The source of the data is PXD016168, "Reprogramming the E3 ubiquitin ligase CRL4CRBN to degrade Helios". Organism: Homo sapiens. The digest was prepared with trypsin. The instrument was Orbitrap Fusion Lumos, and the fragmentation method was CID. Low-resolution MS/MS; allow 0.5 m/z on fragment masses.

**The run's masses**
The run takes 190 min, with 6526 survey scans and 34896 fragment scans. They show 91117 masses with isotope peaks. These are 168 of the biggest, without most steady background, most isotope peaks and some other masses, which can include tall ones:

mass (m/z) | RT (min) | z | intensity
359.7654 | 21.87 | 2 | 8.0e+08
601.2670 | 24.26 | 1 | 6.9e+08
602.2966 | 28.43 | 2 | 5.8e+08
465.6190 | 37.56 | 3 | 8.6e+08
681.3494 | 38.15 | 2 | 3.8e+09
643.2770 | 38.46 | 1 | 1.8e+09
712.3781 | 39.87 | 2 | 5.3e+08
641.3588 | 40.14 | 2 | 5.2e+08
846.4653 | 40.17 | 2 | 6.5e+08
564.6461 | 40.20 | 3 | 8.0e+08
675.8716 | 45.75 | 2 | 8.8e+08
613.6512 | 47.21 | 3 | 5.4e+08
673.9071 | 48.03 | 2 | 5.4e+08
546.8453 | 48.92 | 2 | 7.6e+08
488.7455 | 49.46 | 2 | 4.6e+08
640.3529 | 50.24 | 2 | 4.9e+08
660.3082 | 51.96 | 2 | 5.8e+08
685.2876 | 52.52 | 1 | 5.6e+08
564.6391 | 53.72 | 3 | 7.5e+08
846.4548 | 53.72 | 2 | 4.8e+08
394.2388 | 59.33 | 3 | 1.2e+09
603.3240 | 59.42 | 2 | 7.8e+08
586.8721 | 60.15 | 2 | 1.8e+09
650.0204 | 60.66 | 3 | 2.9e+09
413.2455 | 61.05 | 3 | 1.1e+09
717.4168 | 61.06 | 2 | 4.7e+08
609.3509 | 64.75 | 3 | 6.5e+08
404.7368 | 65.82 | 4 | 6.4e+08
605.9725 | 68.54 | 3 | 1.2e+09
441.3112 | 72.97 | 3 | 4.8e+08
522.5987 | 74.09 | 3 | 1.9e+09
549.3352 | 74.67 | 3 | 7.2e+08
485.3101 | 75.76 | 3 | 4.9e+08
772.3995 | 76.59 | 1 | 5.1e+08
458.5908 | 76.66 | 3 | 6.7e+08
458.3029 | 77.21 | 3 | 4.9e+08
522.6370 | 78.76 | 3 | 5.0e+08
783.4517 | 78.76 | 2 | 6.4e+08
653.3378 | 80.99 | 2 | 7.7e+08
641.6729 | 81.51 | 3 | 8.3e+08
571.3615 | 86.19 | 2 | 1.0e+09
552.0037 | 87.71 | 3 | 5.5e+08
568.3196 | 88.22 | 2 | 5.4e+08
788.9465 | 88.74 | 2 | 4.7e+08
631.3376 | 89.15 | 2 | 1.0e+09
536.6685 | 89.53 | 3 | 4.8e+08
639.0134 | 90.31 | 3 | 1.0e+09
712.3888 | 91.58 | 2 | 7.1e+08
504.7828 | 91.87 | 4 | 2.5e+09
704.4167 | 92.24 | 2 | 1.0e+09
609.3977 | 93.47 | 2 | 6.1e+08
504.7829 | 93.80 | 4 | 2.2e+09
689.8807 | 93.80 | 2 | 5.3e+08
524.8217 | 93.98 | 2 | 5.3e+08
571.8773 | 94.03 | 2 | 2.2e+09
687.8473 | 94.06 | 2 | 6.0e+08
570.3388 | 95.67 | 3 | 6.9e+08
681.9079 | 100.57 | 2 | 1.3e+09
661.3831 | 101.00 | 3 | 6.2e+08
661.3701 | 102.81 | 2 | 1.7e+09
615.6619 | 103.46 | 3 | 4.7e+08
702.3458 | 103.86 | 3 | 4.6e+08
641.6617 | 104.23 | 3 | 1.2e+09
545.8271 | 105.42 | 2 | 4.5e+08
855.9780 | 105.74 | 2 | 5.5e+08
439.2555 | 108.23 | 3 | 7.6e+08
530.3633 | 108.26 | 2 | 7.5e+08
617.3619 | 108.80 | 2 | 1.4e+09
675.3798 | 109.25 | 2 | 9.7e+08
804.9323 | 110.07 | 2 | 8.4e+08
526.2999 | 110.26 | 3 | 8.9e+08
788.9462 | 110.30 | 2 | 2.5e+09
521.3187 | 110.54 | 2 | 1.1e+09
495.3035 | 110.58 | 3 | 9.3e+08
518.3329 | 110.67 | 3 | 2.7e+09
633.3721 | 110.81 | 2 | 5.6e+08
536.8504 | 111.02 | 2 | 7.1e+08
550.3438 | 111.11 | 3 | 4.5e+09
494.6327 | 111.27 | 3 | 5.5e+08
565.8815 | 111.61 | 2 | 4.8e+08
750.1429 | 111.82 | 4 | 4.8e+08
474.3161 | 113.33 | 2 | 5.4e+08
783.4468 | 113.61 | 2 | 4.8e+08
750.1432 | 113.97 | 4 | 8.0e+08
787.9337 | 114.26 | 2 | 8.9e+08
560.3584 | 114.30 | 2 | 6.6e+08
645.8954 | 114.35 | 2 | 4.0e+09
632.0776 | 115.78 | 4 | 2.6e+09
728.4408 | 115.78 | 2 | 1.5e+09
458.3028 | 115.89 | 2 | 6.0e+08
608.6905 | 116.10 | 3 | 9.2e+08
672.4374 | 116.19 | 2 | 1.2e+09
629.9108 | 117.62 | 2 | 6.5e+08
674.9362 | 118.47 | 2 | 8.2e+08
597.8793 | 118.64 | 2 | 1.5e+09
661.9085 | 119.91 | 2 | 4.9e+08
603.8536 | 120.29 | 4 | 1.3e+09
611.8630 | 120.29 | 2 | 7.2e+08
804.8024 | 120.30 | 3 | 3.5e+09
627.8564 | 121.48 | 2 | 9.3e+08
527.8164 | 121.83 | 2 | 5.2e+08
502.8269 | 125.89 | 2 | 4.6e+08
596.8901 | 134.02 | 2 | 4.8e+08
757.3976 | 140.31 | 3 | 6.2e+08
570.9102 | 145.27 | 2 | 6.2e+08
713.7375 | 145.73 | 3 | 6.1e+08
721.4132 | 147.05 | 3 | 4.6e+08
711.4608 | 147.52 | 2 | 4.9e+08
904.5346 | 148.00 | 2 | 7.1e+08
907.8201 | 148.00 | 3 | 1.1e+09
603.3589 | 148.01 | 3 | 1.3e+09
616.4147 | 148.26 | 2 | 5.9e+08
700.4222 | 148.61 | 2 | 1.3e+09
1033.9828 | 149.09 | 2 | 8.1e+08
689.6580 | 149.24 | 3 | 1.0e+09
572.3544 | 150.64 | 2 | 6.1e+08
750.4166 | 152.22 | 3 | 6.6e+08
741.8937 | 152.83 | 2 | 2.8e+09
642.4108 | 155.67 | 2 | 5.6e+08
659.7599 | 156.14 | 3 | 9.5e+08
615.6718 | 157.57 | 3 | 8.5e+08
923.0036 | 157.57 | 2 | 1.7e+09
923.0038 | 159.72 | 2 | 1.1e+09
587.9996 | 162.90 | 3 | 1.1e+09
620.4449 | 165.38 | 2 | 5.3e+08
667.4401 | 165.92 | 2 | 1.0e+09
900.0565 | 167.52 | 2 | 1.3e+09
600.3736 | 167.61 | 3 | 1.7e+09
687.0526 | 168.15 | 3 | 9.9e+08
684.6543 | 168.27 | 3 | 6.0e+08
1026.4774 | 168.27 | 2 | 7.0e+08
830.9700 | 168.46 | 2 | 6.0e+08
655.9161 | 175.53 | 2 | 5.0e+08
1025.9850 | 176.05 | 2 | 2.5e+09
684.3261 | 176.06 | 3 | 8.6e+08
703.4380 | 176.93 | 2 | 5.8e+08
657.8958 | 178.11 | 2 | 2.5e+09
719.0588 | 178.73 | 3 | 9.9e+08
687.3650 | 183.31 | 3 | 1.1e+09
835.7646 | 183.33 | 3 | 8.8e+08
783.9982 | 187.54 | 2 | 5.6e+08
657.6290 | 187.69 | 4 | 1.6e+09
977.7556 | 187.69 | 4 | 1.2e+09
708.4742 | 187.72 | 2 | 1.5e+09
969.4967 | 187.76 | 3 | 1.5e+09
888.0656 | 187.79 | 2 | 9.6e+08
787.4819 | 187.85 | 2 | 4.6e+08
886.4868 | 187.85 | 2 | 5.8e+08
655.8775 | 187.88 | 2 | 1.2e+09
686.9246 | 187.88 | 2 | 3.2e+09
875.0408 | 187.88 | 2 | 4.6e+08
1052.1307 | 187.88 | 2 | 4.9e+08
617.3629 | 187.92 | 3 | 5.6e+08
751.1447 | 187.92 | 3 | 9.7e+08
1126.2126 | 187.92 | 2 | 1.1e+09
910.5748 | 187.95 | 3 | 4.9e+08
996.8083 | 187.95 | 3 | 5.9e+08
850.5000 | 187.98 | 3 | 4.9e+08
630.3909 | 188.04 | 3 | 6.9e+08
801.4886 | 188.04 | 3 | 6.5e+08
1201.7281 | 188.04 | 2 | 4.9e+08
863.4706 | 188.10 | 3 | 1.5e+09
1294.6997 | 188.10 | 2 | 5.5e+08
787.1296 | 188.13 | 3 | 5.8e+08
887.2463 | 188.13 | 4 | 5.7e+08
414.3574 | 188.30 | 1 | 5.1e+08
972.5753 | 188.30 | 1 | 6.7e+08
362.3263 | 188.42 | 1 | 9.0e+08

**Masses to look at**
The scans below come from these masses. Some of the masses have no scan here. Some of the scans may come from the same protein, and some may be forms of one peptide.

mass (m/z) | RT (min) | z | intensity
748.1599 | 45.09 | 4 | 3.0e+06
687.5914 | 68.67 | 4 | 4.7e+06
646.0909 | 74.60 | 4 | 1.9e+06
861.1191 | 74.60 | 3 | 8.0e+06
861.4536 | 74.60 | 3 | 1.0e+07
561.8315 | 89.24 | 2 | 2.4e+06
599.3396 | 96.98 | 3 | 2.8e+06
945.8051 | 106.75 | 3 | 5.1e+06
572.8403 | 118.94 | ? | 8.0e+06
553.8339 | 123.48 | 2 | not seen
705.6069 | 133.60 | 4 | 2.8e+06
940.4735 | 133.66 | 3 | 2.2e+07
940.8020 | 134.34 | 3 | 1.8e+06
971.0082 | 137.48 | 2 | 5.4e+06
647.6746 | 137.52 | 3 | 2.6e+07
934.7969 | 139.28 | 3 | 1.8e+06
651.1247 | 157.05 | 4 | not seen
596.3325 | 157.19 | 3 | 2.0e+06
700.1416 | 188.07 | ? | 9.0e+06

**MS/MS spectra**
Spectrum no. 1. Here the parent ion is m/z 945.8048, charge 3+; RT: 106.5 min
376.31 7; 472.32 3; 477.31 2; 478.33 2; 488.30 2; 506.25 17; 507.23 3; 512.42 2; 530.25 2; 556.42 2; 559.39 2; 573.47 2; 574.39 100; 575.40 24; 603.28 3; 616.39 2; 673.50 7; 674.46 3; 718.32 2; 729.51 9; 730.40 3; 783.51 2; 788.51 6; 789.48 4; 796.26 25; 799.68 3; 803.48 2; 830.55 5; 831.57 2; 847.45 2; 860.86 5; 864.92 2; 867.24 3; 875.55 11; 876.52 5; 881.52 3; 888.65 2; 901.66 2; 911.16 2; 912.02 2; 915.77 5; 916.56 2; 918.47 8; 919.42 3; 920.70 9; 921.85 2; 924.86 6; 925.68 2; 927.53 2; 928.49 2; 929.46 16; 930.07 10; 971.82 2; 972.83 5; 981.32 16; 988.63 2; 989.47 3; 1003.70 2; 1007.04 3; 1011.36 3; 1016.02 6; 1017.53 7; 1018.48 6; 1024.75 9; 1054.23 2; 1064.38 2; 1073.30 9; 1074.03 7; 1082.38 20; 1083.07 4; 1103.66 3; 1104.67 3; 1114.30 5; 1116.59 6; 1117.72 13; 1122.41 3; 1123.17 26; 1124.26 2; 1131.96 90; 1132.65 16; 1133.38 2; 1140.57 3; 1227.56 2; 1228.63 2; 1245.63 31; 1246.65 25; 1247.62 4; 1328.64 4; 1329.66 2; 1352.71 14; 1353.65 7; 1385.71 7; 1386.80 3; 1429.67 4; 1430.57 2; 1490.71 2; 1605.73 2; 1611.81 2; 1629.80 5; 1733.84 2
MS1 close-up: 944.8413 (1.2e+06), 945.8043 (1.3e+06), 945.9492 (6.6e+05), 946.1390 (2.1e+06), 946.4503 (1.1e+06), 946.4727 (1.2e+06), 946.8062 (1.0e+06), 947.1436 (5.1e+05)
Call: (tmt)-LESGLTNGDEPM(ox)DQDLSDVPTK(tmt)
Chance of being right: 0.99
Not ruled out: nothing close
Interpreted peaks:
y3: 574.39
b19^2: 1131.96
b10: 1245.63
b10 isotope: 1246.65
y12^2: 796.26
y3 isotope: 575.40
b18^2: 1082.38
b16^2: 981.32
y6: 875.55
b18-H2O^2: 1073.30
b17^2: 1024.75
b5: 729.51
y1: 376.31
y4: 673.50
b9: 1116.59
y5: 788.51
b6: 830.55
y6 isotope: 876.52
y10-H2O: 1328.64
y8: 1103.66
b5 isotope: 730.40
b2: 472.32
y4 isotope: 674.46
y8 isotope: 1104.67
b6 isotope: 831.57
b7-NH3: 927.53
b3: 559.39
b10-H2O: 1227.56
y3-H2O: 556.42
y10-H2O isotope: 1329.66
b4: 616.39
y7: 988.63

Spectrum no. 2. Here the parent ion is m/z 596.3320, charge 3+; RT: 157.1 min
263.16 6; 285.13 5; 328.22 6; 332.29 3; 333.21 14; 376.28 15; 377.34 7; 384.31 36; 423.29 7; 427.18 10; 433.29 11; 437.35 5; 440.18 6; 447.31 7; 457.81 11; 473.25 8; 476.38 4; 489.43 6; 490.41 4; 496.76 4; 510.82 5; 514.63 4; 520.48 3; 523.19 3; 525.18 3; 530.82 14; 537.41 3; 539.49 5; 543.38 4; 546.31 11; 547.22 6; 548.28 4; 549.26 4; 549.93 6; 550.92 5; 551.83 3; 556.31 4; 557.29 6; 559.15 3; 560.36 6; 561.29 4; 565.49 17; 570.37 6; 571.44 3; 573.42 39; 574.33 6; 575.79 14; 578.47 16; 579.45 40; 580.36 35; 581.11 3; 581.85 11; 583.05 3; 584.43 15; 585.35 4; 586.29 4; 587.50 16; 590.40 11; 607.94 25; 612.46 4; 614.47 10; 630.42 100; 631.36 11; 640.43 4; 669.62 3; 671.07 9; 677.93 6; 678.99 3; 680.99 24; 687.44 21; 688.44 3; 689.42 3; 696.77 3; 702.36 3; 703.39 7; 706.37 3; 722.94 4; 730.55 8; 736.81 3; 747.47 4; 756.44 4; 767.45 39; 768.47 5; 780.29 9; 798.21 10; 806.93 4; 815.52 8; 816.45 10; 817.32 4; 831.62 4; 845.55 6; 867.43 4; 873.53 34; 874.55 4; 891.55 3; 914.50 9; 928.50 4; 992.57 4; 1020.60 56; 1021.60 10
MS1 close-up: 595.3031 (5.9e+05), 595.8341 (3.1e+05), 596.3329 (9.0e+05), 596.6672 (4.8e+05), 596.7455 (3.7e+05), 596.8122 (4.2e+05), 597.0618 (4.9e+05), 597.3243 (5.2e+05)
Call: (tmt)-LSISGWFHGPSLTR
Chance of being right: 0.99
Not ruled out: nothing close
Interpreted peaks:
y6 or b4: 630.42
b7: 1020.60
y10^2 or b8^2: 579.45
y7: 767.45
y5: 573.42
y7^2: 384.31
b6: 873.53
b9^2: 607.94
b5: 687.44
p-H2O^3: 590.40
y8^2: 457.81
b7 isotope: 1021.60
y8: 914.50
y5 isotope: 574.33
y7 isotope: 768.47
b12^2: 756.44
b6 isotope: 874.55
y13^2: 722.94
y4: 476.38
b3: 543.38
b5 isotope: 688.44

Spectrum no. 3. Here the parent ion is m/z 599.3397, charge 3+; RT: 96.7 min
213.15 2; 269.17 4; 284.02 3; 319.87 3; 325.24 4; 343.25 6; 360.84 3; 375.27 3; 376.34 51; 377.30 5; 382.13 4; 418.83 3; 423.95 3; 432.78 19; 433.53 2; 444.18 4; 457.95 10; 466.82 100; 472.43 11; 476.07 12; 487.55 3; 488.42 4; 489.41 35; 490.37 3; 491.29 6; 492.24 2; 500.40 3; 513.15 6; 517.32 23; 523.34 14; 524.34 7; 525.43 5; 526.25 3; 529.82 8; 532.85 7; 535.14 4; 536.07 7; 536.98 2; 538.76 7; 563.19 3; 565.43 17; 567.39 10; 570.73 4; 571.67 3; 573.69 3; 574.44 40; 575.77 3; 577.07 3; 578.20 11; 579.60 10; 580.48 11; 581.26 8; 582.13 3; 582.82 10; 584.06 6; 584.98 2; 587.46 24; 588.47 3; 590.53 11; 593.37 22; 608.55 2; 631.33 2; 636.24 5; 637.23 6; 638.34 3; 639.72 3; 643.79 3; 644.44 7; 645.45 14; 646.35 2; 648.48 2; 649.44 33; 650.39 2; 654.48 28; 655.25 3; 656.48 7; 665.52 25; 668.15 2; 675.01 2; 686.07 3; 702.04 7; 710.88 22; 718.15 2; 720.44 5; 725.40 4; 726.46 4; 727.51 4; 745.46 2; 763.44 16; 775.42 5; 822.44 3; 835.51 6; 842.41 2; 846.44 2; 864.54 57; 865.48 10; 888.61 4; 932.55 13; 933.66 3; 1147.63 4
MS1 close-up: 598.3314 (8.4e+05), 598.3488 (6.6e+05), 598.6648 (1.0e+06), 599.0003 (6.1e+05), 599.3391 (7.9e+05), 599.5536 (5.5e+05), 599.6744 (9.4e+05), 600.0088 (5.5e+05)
Call: (tmt)-LPPPETPDAC(cam)LK(tmt)
Chance of being right: 0.99
Not ruled out: nothing close
Interpreted peaks:
y6^2: 466.82
b6: 864.54
y1: 376.34
b9^2: 574.44
y2: 489.41
y3: 649.44
b10^2: 654.48
y7^2: 517.32
b11^2: 710.88
p-H2O^3: 593.37
b6^2: 432.78
b9-H2O^2: 565.43
b5: 763.44
b10-H2O^2: 645.45
y6: 932.55
b7-H2O^2 or y2-NH3: 472.43
y6-H2O^2: 457.95
b6 isotope: 865.48
b8-H2O^2: 529.82
b1: 343.25
y5: 835.51
y1 isotope: 377.30
y4: 720.44
y11^2: 727.51
b9: 1147.63
y6 isotope: 933.66
y2 isotope: 490.37
b5-H2O: 745.46
y3 isotope: 650.39

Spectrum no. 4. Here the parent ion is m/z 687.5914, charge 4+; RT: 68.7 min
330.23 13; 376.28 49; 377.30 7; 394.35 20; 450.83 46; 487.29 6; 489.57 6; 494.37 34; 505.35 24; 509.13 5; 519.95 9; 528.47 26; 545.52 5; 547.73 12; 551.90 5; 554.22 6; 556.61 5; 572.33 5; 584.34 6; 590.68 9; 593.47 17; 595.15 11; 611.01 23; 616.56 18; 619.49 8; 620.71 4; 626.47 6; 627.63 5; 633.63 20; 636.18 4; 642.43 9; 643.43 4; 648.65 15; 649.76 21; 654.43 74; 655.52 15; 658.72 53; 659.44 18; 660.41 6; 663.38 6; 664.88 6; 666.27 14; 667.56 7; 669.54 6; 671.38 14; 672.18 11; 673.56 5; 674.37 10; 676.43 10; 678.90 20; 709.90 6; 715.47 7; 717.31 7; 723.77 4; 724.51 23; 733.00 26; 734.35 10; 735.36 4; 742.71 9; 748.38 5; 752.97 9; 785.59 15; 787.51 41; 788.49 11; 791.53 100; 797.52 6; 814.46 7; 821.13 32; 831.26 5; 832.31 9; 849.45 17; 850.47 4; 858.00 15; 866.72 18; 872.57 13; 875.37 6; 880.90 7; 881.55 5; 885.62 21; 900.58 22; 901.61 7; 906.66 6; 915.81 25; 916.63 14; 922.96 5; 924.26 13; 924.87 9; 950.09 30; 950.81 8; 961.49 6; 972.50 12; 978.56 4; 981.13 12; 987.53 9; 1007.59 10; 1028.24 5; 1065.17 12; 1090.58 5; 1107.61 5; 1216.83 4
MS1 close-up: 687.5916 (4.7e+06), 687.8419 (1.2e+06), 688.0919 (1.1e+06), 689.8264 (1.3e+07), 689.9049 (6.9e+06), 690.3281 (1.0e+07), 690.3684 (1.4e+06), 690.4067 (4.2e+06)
Call: (tmt)-VQAMQISS(ph)EK(tmt)EEDDNEK(tmt)
Chance of being right: 0.95
Not ruled out: nothing close
Interpreted peaks:
y12^3: 654.43
y1: 376.28
b6^2: 450.83
b5: 787.51
b7^2: 494.37
b10^2: 821.13
b12^2: 950.09
b3: 528.47
y8^2: 733.00
y2: 505.35
b6: 900.58
b11^2: 885.62
b4: 659.44
y5: 849.45
b9-H3PO4^2: 593.47
y12^2: 981.13
b14^2: 1065.17
b5 isotope: 788.49
y4: 734.35
b13^2: 1007.59
b7: 987.53
b4-NH3 or b9^2: 642.43
y3: 619.49
y10^2: 880.90
b6 isotope: 901.61
y1 isotope: 377.30
y9^2: 797.52
y6-NH3: 961.49
b4 isotope: 660.41
y7: 1107.61
y7-NH3: 1090.58
y4 isotope: 735.36
y6: 978.56
y5 isotope: 850.47

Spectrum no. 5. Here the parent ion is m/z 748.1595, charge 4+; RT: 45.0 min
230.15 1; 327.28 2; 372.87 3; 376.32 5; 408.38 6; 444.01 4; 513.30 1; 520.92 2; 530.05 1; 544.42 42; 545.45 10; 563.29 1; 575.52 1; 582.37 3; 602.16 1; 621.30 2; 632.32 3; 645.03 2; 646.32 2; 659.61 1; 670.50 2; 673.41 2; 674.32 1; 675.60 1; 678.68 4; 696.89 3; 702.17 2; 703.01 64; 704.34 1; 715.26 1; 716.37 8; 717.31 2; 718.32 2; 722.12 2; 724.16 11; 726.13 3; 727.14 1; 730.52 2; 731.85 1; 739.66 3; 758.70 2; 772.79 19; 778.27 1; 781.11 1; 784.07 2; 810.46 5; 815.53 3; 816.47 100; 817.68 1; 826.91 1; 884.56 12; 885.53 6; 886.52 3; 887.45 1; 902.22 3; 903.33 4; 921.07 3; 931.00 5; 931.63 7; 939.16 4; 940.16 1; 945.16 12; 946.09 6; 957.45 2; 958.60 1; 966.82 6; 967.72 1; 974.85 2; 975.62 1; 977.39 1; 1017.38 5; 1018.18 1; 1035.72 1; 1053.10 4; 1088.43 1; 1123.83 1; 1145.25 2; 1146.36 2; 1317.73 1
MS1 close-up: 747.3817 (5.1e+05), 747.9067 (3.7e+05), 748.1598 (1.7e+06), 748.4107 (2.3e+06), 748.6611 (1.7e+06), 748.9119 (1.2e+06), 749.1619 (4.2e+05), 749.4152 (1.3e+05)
Call: (tmt)-GPEC(cam)AAAATAGK(tmt)PPRPDGPADPAK(tmt)
Chance of being right: 0.99
Not ruled out: nothing close
Interpreted peaks:
b21^3: 816.47
b17^3: 703.01
y3: 544.42
b12^2: 772.79
y7: 884.56
y12^2: 724.16
y3 isotope: 545.45
y7 isotope: 885.53
y15^2: 966.82
y16^2: 1017.38
y14^2: 931.00
y1: 376.32
b6: 815.53
b4: 673.41
y5: 730.52
y14^3: 621.30
b4 isotope: 674.32

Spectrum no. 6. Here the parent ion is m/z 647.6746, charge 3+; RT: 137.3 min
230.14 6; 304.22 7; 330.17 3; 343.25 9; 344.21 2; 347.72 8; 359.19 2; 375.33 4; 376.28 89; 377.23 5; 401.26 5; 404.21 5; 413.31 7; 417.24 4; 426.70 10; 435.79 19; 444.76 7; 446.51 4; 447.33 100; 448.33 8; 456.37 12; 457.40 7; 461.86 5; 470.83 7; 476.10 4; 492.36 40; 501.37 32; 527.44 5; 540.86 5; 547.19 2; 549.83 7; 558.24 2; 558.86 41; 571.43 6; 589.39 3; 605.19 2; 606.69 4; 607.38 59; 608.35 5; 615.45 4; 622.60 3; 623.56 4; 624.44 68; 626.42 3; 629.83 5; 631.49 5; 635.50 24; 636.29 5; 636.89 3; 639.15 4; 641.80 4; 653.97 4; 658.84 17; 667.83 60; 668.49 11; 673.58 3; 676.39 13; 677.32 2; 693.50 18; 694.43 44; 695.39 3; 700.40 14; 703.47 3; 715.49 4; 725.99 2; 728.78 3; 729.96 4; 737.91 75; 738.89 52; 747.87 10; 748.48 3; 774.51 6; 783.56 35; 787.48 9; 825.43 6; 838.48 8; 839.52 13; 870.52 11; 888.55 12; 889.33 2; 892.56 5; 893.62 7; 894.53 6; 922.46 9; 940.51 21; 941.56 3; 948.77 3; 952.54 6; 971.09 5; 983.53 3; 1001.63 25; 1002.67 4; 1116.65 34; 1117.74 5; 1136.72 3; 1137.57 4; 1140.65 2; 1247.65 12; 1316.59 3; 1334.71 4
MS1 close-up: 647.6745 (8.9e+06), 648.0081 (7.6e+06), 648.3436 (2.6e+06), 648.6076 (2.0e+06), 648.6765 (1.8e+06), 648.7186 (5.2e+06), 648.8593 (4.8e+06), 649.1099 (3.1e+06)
Call: (tmt)-IDLESTIDMSC(cam)AK(tmt)
Chance of being right: 0.99
Not ruled out: nothing close
Interpreted peaks:
y2: 447.33
y1: 376.28
b9^2: 624.44
b10^2: 667.83
y3: 607.38
y4: 694.43
b8^2: 558.86
b7-H2O^2: 492.36
b12^2: 783.56
b8: 1116.65
b7^2: 501.37
b7: 1001.63
y6: 940.51
b6-H2O^2: 435.79
b10-H2O^2: 658.84
b4: 700.40
y4-H2O: 676.39
b9: 1247.65
b6: 888.55
b6-H2O: 870.52
b11^2: 747.87
b5: 787.48
b1: 343.25
y6-H2O: 922.46
y4^2: 347.72
y2 isotope: 448.33
y6^2: 470.83
b6^2: 444.76
y5: 825.43
b3: 571.43
y3 isotope: 608.35
y7^2: 527.44
y1 isotope: 377.23
b8 isotope: 1117.74
b10: 1334.71
b7 isotope: 1002.67
y3-H2O: 589.39
y6 isotope: 941.56
y4 isotope: 695.39
y4-H2O isotope: 677.32

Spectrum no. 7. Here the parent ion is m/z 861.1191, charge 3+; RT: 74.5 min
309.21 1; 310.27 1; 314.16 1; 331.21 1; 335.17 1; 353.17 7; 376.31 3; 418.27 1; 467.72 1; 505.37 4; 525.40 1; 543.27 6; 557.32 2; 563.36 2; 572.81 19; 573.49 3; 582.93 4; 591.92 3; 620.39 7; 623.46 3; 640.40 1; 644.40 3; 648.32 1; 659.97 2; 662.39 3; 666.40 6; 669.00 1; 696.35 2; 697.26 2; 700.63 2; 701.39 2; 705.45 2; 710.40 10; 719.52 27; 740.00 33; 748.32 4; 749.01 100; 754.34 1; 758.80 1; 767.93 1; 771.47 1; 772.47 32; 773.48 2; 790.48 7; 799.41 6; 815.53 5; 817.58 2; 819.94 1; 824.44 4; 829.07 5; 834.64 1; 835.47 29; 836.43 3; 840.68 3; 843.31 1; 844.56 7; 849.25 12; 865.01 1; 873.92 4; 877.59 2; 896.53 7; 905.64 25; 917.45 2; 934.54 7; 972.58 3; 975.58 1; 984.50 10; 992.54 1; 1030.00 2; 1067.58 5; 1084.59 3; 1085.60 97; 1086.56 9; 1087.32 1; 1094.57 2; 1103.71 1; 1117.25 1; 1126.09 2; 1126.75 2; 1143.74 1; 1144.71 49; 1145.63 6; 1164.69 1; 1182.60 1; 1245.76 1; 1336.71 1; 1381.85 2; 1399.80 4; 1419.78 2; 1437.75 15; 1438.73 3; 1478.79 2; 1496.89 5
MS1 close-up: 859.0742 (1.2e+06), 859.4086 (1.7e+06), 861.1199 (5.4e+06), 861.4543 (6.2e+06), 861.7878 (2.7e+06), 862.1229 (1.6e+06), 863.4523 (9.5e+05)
Call: (tmt)-TPESQPDTPPGTPLVSQDEK(tmt)
Chance of being right: 0.99
Not ruled out: nothing close
Interpreted peaks:
y12^2: 749.01
b8: 1085.60
y8: 1144.71
y12-H2O^2: 740.00
b5: 772.47
y5: 835.47
b12^2: 719.52
y15^2: 905.64
y8^2: 572.81
b12: 1437.75
b12-H2O^2: 710.40
b7: 984.50
b8 isotope: 1086.56
y15-H2O^2: 896.53
y6: 934.54
y3: 620.39
y13-H2O^2: 790.48
y13^2: 799.41
y8 isotope: 1145.63
b14-H2O^2: 815.53
y12: 1496.89
b8-H2O: 1067.58
b14^2: 824.44
y2: 505.37
b15^2: 873.92
y4: 748.32
y11: 1399.80
b17-H2O^2: 972.58
y1: 376.31
b4: 644.40
y9^2: 623.46
b12 isotope: 1438.73
y5 isotope: 836.43
b12-H2O: 1419.78
y19^2: 1126.09
b5 isotope: 773.48
b11: 1336.71

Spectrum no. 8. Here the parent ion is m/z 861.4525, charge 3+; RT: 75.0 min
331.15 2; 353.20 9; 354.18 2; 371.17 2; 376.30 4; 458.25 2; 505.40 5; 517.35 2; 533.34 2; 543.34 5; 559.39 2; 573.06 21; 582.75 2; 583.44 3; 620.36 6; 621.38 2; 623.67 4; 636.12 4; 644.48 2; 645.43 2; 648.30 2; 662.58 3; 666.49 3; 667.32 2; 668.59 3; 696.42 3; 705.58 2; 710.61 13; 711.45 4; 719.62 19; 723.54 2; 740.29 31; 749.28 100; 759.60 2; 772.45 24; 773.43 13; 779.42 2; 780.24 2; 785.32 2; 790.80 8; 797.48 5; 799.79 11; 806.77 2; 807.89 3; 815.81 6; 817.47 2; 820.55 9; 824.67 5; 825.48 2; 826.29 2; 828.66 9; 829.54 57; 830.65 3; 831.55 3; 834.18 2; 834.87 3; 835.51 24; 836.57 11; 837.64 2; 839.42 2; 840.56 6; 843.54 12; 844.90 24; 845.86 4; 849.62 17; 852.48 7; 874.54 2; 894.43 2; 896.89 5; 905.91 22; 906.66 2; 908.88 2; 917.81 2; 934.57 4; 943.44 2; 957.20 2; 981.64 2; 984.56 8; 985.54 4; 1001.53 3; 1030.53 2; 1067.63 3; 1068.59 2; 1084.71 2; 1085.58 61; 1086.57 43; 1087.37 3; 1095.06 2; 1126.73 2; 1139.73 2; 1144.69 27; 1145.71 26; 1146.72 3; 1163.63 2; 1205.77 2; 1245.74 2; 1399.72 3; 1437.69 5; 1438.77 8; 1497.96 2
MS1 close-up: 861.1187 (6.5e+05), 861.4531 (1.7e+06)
Call: (tmt)-TPESQPDTPPGTPLVSQDEK(tmt) as its M+1 isotope
Chance of being right: 0.99
Not ruled out: nothing close
Interpreted peaks:
y12^2: 749.28
b8: 1085.58
b8 isotope: 1086.57
y8: 1144.69
y5: 835.51
b5: 772.45
y15^2: 905.91
y8^2: 573.06
b12^2: 719.62
b12-H2O^2: 710.61
b5 isotope: 773.43
y5 isotope: 836.57
y13^2: 799.79
b7: 984.56
b6-NH3: 852.48
y3: 620.36
b14^2: 824.67
y2: 505.40
b12: 1437.69
y1: 376.30
y6: 934.57
b7 isotope: 985.54
y11: 1399.72
b8-H2O: 1067.63
b4: 644.48
y5-H2O: 817.47
y9: 1245.74
b17^2: 981.64
b8-H2O isotope: 1068.59
y3 isotope: 621.38

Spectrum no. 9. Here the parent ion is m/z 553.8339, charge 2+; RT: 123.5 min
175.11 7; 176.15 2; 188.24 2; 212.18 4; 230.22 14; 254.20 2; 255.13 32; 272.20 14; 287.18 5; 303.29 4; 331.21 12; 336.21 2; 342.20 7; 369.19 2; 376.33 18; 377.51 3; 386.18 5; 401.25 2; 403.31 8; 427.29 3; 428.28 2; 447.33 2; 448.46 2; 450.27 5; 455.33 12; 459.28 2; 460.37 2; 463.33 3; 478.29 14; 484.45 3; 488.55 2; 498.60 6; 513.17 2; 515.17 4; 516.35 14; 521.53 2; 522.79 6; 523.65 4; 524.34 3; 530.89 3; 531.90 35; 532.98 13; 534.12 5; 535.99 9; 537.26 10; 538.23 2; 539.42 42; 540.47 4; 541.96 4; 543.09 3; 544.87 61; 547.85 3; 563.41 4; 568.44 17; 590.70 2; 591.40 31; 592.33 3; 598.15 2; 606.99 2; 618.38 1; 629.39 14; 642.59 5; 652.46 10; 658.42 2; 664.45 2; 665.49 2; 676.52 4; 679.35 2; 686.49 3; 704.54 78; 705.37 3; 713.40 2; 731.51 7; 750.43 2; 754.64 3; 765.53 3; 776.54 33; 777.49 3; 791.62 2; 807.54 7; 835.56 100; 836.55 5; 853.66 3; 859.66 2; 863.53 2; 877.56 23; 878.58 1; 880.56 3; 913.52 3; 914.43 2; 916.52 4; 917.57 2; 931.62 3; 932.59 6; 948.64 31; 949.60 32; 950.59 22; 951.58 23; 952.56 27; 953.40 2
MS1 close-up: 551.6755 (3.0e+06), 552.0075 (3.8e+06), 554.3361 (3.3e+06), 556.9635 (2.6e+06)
Call: (tmt)-TFLLMPR
Chance of being right: 0.99
Not ruled out: nothing close
Interpreted peaks:
b5: 835.56
b4: 704.54
p-H2O^2: 544.87
y6: 776.54
y2-NH3: 255.13
b3: 591.40
y4: 516.35
y5: 629.39
b2: 478.29
y2: 272.20
b1: 331.21
y3: 403.31
y1: 175.11
a5: 807.54
b6: 932.59
y3-NH3: 386.18
b5 isotope: 836.55
a2: 450.27
a1: 303.29
a3: 563.41
a4: 676.52
b3 isotope: 592.33
b4 isotope: 705.37
y6 isotope: 777.49
b4-H2O: 686.49
b2-H2O: 460.37

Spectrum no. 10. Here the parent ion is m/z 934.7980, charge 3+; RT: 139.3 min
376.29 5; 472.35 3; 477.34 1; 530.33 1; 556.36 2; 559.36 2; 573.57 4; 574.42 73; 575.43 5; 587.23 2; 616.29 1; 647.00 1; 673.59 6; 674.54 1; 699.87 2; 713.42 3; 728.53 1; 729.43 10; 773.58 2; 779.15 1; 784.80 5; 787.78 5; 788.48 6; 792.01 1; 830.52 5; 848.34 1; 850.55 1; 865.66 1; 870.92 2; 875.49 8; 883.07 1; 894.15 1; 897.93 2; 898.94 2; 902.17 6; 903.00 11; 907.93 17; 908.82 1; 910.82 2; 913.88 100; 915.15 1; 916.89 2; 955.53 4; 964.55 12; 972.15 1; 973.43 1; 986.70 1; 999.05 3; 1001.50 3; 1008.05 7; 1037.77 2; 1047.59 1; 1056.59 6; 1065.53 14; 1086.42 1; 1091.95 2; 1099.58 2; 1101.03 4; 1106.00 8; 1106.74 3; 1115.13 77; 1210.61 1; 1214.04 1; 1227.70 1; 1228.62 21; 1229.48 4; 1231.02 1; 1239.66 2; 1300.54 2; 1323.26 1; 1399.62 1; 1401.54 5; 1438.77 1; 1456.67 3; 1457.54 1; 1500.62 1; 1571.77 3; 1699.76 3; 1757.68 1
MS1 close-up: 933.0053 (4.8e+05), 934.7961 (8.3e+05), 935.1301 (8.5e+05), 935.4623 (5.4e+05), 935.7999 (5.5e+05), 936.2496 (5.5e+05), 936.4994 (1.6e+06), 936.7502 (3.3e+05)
Compared with scan 1, this peptide measures about 33.02 Da lighter. Shared peaks include scan 1's b2, b5, b6, y1, y3, y4, y5 and y6. Moved by the same mass, divided by the ion's charge: scan 1's b16^2 to 964.55, b17^2 to 1008.05, b18^2 to 1065.53, b19^2 to 1115.13.
Call: (tmt)-LESGLTN(-nh3)GDEPMDQDLSDVPTK(tmt)
Chance of being right: 0.65
Not ruled out: nothing close
Interpreted peaks:
b19^2: 1115.13
y3: 574.42
b10: 1228.62
b15^2: 907.93
b18^2: 1065.53
b16^2: 964.55
b5: 729.43
y6: 875.49
b19-H2O^2: 1106.00
b17^2: 1008.05
b18-H2O^2: 1056.59
y4: 673.59
y5: 788.48
y12^2: 787.78
y1: 376.29
y3 isotope: 575.43
b6: 830.52
b16-H2O^2: 955.53
b10 isotope: 1229.48
b2: 472.35
b14: 1699.76
b12: 1456.67
b13: 1571.77
b17-H2O^2: 999.05
y4 isotope: 674.54
b12 isotope: 1457.54

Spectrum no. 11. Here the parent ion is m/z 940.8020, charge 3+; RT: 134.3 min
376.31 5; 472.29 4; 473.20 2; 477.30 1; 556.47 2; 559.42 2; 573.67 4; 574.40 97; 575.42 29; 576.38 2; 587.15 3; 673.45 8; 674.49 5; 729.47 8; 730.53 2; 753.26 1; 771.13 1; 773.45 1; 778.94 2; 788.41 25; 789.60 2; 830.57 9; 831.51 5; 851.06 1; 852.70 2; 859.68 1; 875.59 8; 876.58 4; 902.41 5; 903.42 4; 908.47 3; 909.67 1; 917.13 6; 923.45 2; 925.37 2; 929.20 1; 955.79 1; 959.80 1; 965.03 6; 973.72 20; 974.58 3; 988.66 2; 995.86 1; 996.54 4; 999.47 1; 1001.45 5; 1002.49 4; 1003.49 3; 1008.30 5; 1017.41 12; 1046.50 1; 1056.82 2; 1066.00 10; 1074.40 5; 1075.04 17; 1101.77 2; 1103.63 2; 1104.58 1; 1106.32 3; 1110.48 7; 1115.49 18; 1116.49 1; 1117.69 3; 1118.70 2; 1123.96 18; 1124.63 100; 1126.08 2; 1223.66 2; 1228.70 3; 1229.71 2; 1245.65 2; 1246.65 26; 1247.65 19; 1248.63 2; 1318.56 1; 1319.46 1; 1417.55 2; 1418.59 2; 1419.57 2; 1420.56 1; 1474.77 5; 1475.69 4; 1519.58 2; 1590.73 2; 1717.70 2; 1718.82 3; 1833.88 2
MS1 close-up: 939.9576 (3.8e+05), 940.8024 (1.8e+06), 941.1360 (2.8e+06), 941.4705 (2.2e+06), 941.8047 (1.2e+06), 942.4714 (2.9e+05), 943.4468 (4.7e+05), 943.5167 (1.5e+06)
Against scan 1, this peptide measures about 15.01 Da lighter. Recurring here: scan 1's b2, b5, b6, y1, y3, y4 and y6. Moved by the same mass, divided by the ion's charge: that scan's b16^2 to 973.72, b17^2 to 1017.41, b18^2 to 1074.40, b19^2 to 1123.96.
Call: (tmt)-LESGLTN(deam)GDEPMDQDLSDVPTK(tmt)
Chance of being right: 0.95
Not ruled out: nothing close
Interpreted peaks:
y3: 574.40
y3 isotope: 575.42
b10: 1246.65
b16^2: 973.72
b10 isotope: 1247.65
b19^2: 1123.96
b19-H2O^2 or b19-NH3^2: 1115.49
b17^2: 1017.41
b6: 830.57
y6: 875.59
y4: 673.45
b5: 729.47
b15^2: 917.13
b18^2: 1074.40
y1: 376.31
b6 isotope: 831.51
b12: 1474.77
y6 isotope: 876.58
b12 isotope: 1475.69
b2: 472.29
b10-H2O: 1228.70
b9: 1117.69
b5 isotope: 730.53
b9 isotope: 1118.70
b10-H2O isotope: 1229.71

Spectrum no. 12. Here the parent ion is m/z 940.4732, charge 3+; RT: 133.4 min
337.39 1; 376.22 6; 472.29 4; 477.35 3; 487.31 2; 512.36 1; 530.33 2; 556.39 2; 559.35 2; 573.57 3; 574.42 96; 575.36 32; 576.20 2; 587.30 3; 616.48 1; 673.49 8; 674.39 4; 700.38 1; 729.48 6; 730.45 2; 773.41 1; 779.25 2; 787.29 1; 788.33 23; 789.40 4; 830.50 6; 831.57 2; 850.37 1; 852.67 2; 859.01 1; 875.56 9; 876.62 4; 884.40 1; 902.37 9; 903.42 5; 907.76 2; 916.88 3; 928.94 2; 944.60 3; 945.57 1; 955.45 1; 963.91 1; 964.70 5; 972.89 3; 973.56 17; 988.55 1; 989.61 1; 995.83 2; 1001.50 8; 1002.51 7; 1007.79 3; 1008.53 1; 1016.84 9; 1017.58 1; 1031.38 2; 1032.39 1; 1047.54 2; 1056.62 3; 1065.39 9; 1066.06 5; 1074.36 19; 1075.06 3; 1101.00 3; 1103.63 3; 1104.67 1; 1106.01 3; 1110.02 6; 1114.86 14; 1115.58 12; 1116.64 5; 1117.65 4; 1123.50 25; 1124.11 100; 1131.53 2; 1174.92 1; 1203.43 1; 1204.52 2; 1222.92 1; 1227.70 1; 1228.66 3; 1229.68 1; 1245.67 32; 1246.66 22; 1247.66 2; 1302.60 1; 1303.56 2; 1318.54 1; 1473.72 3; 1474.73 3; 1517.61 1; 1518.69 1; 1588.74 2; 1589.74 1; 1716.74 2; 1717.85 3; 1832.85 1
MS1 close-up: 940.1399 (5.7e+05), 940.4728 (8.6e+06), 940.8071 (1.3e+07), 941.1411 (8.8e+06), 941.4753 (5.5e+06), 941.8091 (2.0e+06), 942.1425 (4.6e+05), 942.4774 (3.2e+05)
Against scan 11, the neutral mass is about 0.99 Da lighter. Shared peaks include that scan's b5, b6, b18^2, b19^2, y1, y3, y4 and y6.
Call: (tmt)-LESGLTNGDEPMDQDLSDVPTK(tmt)
Chance of being right: 0.99
Not ruled out: nothing close
Interpreted peaks:
y3: 574.42
b10: 1245.67
y3 isotope: 575.36
b19^2: 1123.50
y12^2 or y5: 788.33
b10 isotope: 1246.66
b18^2: 1074.36
b19-H2O^2: 1114.86
b17^2: 1016.84
b18-H2O^2 or b18-NH3^2: 1065.39
y6: 875.56
y4: 673.49
b8: 1001.50
b5: 729.48
b6: 830.50
y1: 376.22
b9: 1116.64
b2: 472.29
y6 isotope: 876.62
y4 isotope: 674.39
b9 isotope: 1117.65
b12 isotope: 1474.73
b12: 1473.72
b7: 944.60
b10-NH3: 1228.66
y2: 477.35
y8: 1103.63
y3-H2O: 556.39
b6 isotope: 831.57
b3: 559.35
b13: 1588.74
b7 isotope: 945.57
b10-NH3 isotope: 1229.68
y8 isotope: 1104.67
b13 isotope: 1589.74

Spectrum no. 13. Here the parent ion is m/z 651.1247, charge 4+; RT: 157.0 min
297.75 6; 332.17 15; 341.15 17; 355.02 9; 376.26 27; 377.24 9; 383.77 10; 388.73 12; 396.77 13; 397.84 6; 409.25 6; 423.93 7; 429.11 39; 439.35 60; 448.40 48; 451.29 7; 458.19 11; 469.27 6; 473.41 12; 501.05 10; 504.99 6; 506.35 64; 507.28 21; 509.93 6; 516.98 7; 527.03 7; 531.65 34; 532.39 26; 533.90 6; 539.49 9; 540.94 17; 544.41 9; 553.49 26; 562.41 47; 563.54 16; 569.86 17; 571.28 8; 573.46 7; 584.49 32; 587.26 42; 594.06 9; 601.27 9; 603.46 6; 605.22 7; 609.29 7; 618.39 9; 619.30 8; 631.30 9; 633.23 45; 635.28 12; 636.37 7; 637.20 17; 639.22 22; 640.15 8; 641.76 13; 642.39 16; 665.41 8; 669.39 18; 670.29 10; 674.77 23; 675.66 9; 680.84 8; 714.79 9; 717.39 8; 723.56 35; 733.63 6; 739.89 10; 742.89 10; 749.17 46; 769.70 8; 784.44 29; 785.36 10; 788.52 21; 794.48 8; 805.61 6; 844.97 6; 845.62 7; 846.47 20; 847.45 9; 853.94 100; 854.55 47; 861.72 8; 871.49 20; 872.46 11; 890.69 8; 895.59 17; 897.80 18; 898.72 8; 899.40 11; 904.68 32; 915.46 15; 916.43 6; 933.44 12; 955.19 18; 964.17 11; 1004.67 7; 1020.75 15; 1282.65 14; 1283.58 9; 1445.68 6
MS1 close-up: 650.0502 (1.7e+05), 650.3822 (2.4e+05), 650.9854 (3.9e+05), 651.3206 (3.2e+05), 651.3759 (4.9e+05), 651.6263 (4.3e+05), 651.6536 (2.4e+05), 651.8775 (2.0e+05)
Call: (tmt)-GHGLSITPLPAGHMIGGTIWK(tmt)
Chance of being right: 0.99
Not ruled out: nothing close
Interpreted peaks:
y14^2: 853.94
b7^2: 448.40
y2: 562.41
y12^2: 749.17
y15^2: 904.68
y1: 376.26
b9^2: 553.49
b18-H2O^2: 955.19
y14^3: 569.86
b5^2: 341.15
b7: 895.59
y2 isotope: 563.54
b19^2: 1020.75
y4^2 or b6-H2O^2: 388.73
b18^2: 964.17
y1 isotope: 377.24
y2-H2O or b9-H2O^2: 544.41
y6: 890.69
b6: 794.48
y17^2: 1004.67
y13^2: 805.61
y14-H2O^2: 844.97
b4^2: 297.75

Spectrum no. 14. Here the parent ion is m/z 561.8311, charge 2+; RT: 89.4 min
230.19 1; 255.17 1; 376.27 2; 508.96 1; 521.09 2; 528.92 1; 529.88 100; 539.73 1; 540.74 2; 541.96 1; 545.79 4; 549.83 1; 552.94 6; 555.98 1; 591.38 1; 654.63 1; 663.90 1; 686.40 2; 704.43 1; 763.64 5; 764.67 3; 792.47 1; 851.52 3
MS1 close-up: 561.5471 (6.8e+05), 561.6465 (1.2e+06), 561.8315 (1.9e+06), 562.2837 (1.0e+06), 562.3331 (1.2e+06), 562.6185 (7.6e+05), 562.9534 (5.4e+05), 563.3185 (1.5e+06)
Call: (tmt)-TFLLM(ox)PR
Chance of being right: 0.90
Not ruled out: nothing close
Interpreted peaks:
p-H2O^2: 552.94
b5: 851.52

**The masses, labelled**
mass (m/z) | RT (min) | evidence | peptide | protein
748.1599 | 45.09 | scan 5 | (tmt)-GPEC(cam)AAAATAGK(tmt)PPRPDGPADPAK(tmt) | RAI1
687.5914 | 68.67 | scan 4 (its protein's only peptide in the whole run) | (tmt)-VQAMQISS(ph)EK(tmt)EEDDNEK(tmt) | CDV3 (rests on one peptide)
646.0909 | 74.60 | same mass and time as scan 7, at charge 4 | (tmt)-TPESQPDTPPGTPLVSQDEK(tmt) | PNKP
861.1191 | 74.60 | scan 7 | (tmt)-TPESQPDTPPGTPLVSQDEK(tmt) | PNKP
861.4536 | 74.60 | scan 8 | (tmt)-TPESQPDTPPGTPLVSQDEK(tmt) as its M+1 isotope | PNKP
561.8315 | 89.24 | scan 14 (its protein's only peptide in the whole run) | (tmt)-TFLLM(ox)PR | SLC43A3 (rests on one peptide)
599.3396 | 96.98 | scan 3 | (tmt)-LPPPETPDAC(cam)LK(tmt) | RAI1
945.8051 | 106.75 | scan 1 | (tmt)-LESGLTNGDEPM(ox)DQDLSDVPTK(tmt) | CPSF2
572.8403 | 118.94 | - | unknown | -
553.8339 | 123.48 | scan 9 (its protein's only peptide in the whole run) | (tmt)-TFLLMPR | SLC43A3 (rests on one peptide)
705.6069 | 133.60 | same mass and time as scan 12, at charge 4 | (tmt)-LESGLTNGDEPMDQDLSDVPTK(tmt) | CPSF2
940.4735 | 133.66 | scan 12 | (tmt)-LESGLTNGDEPMDQDLSDVPTK(tmt) | CPSF2
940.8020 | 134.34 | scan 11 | (tmt)-LESGLTN(deam)GDEPMDQDLSDVPTK(tmt) | CPSF2
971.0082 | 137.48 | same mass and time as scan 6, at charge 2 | (tmt)-IDLESTIDMSC(cam)AK(tmt) | OGFOD1
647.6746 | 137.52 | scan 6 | (tmt)-IDLESTIDMSC(cam)AK(tmt) | OGFOD1
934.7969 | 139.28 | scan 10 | (tmt)-LESGLTN(-nh3)GDEPMDQDLSDVPTK(tmt) (uncertain) | CPSF2, if the peptide is right
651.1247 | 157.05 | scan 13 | (tmt)-GHGLSITPLPAGHMIGGTIWK(tmt) | CPSF2
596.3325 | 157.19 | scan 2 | (tmt)-LSISGWFHGPSLTR | OGFOD1
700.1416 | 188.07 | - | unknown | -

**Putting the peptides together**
- Scans 1, 11, 12 and 13: 2 peptides of Cleavage and polyadenylation specificity factor subunit 2 (CPSF2, Q9P2I0). These scans cover residues 141-161 and 500-521 of its 782 residues. Scan 10 may belong here too.
- Scans 2 and 6: 2 peptides of Prolyl 3-hydroxylase OGFOD1 (OGFOD1, Q8N543). These scans cover residues 133-145 and 231-244 of its 542 residues.
- Scans 3 and 5: 2 peptides of Retinoic acid-induced protein 1 (RAI1, Q7Z5J4). These scans cover residues 1292-1303 and 1742-1765 of its 1906 residues.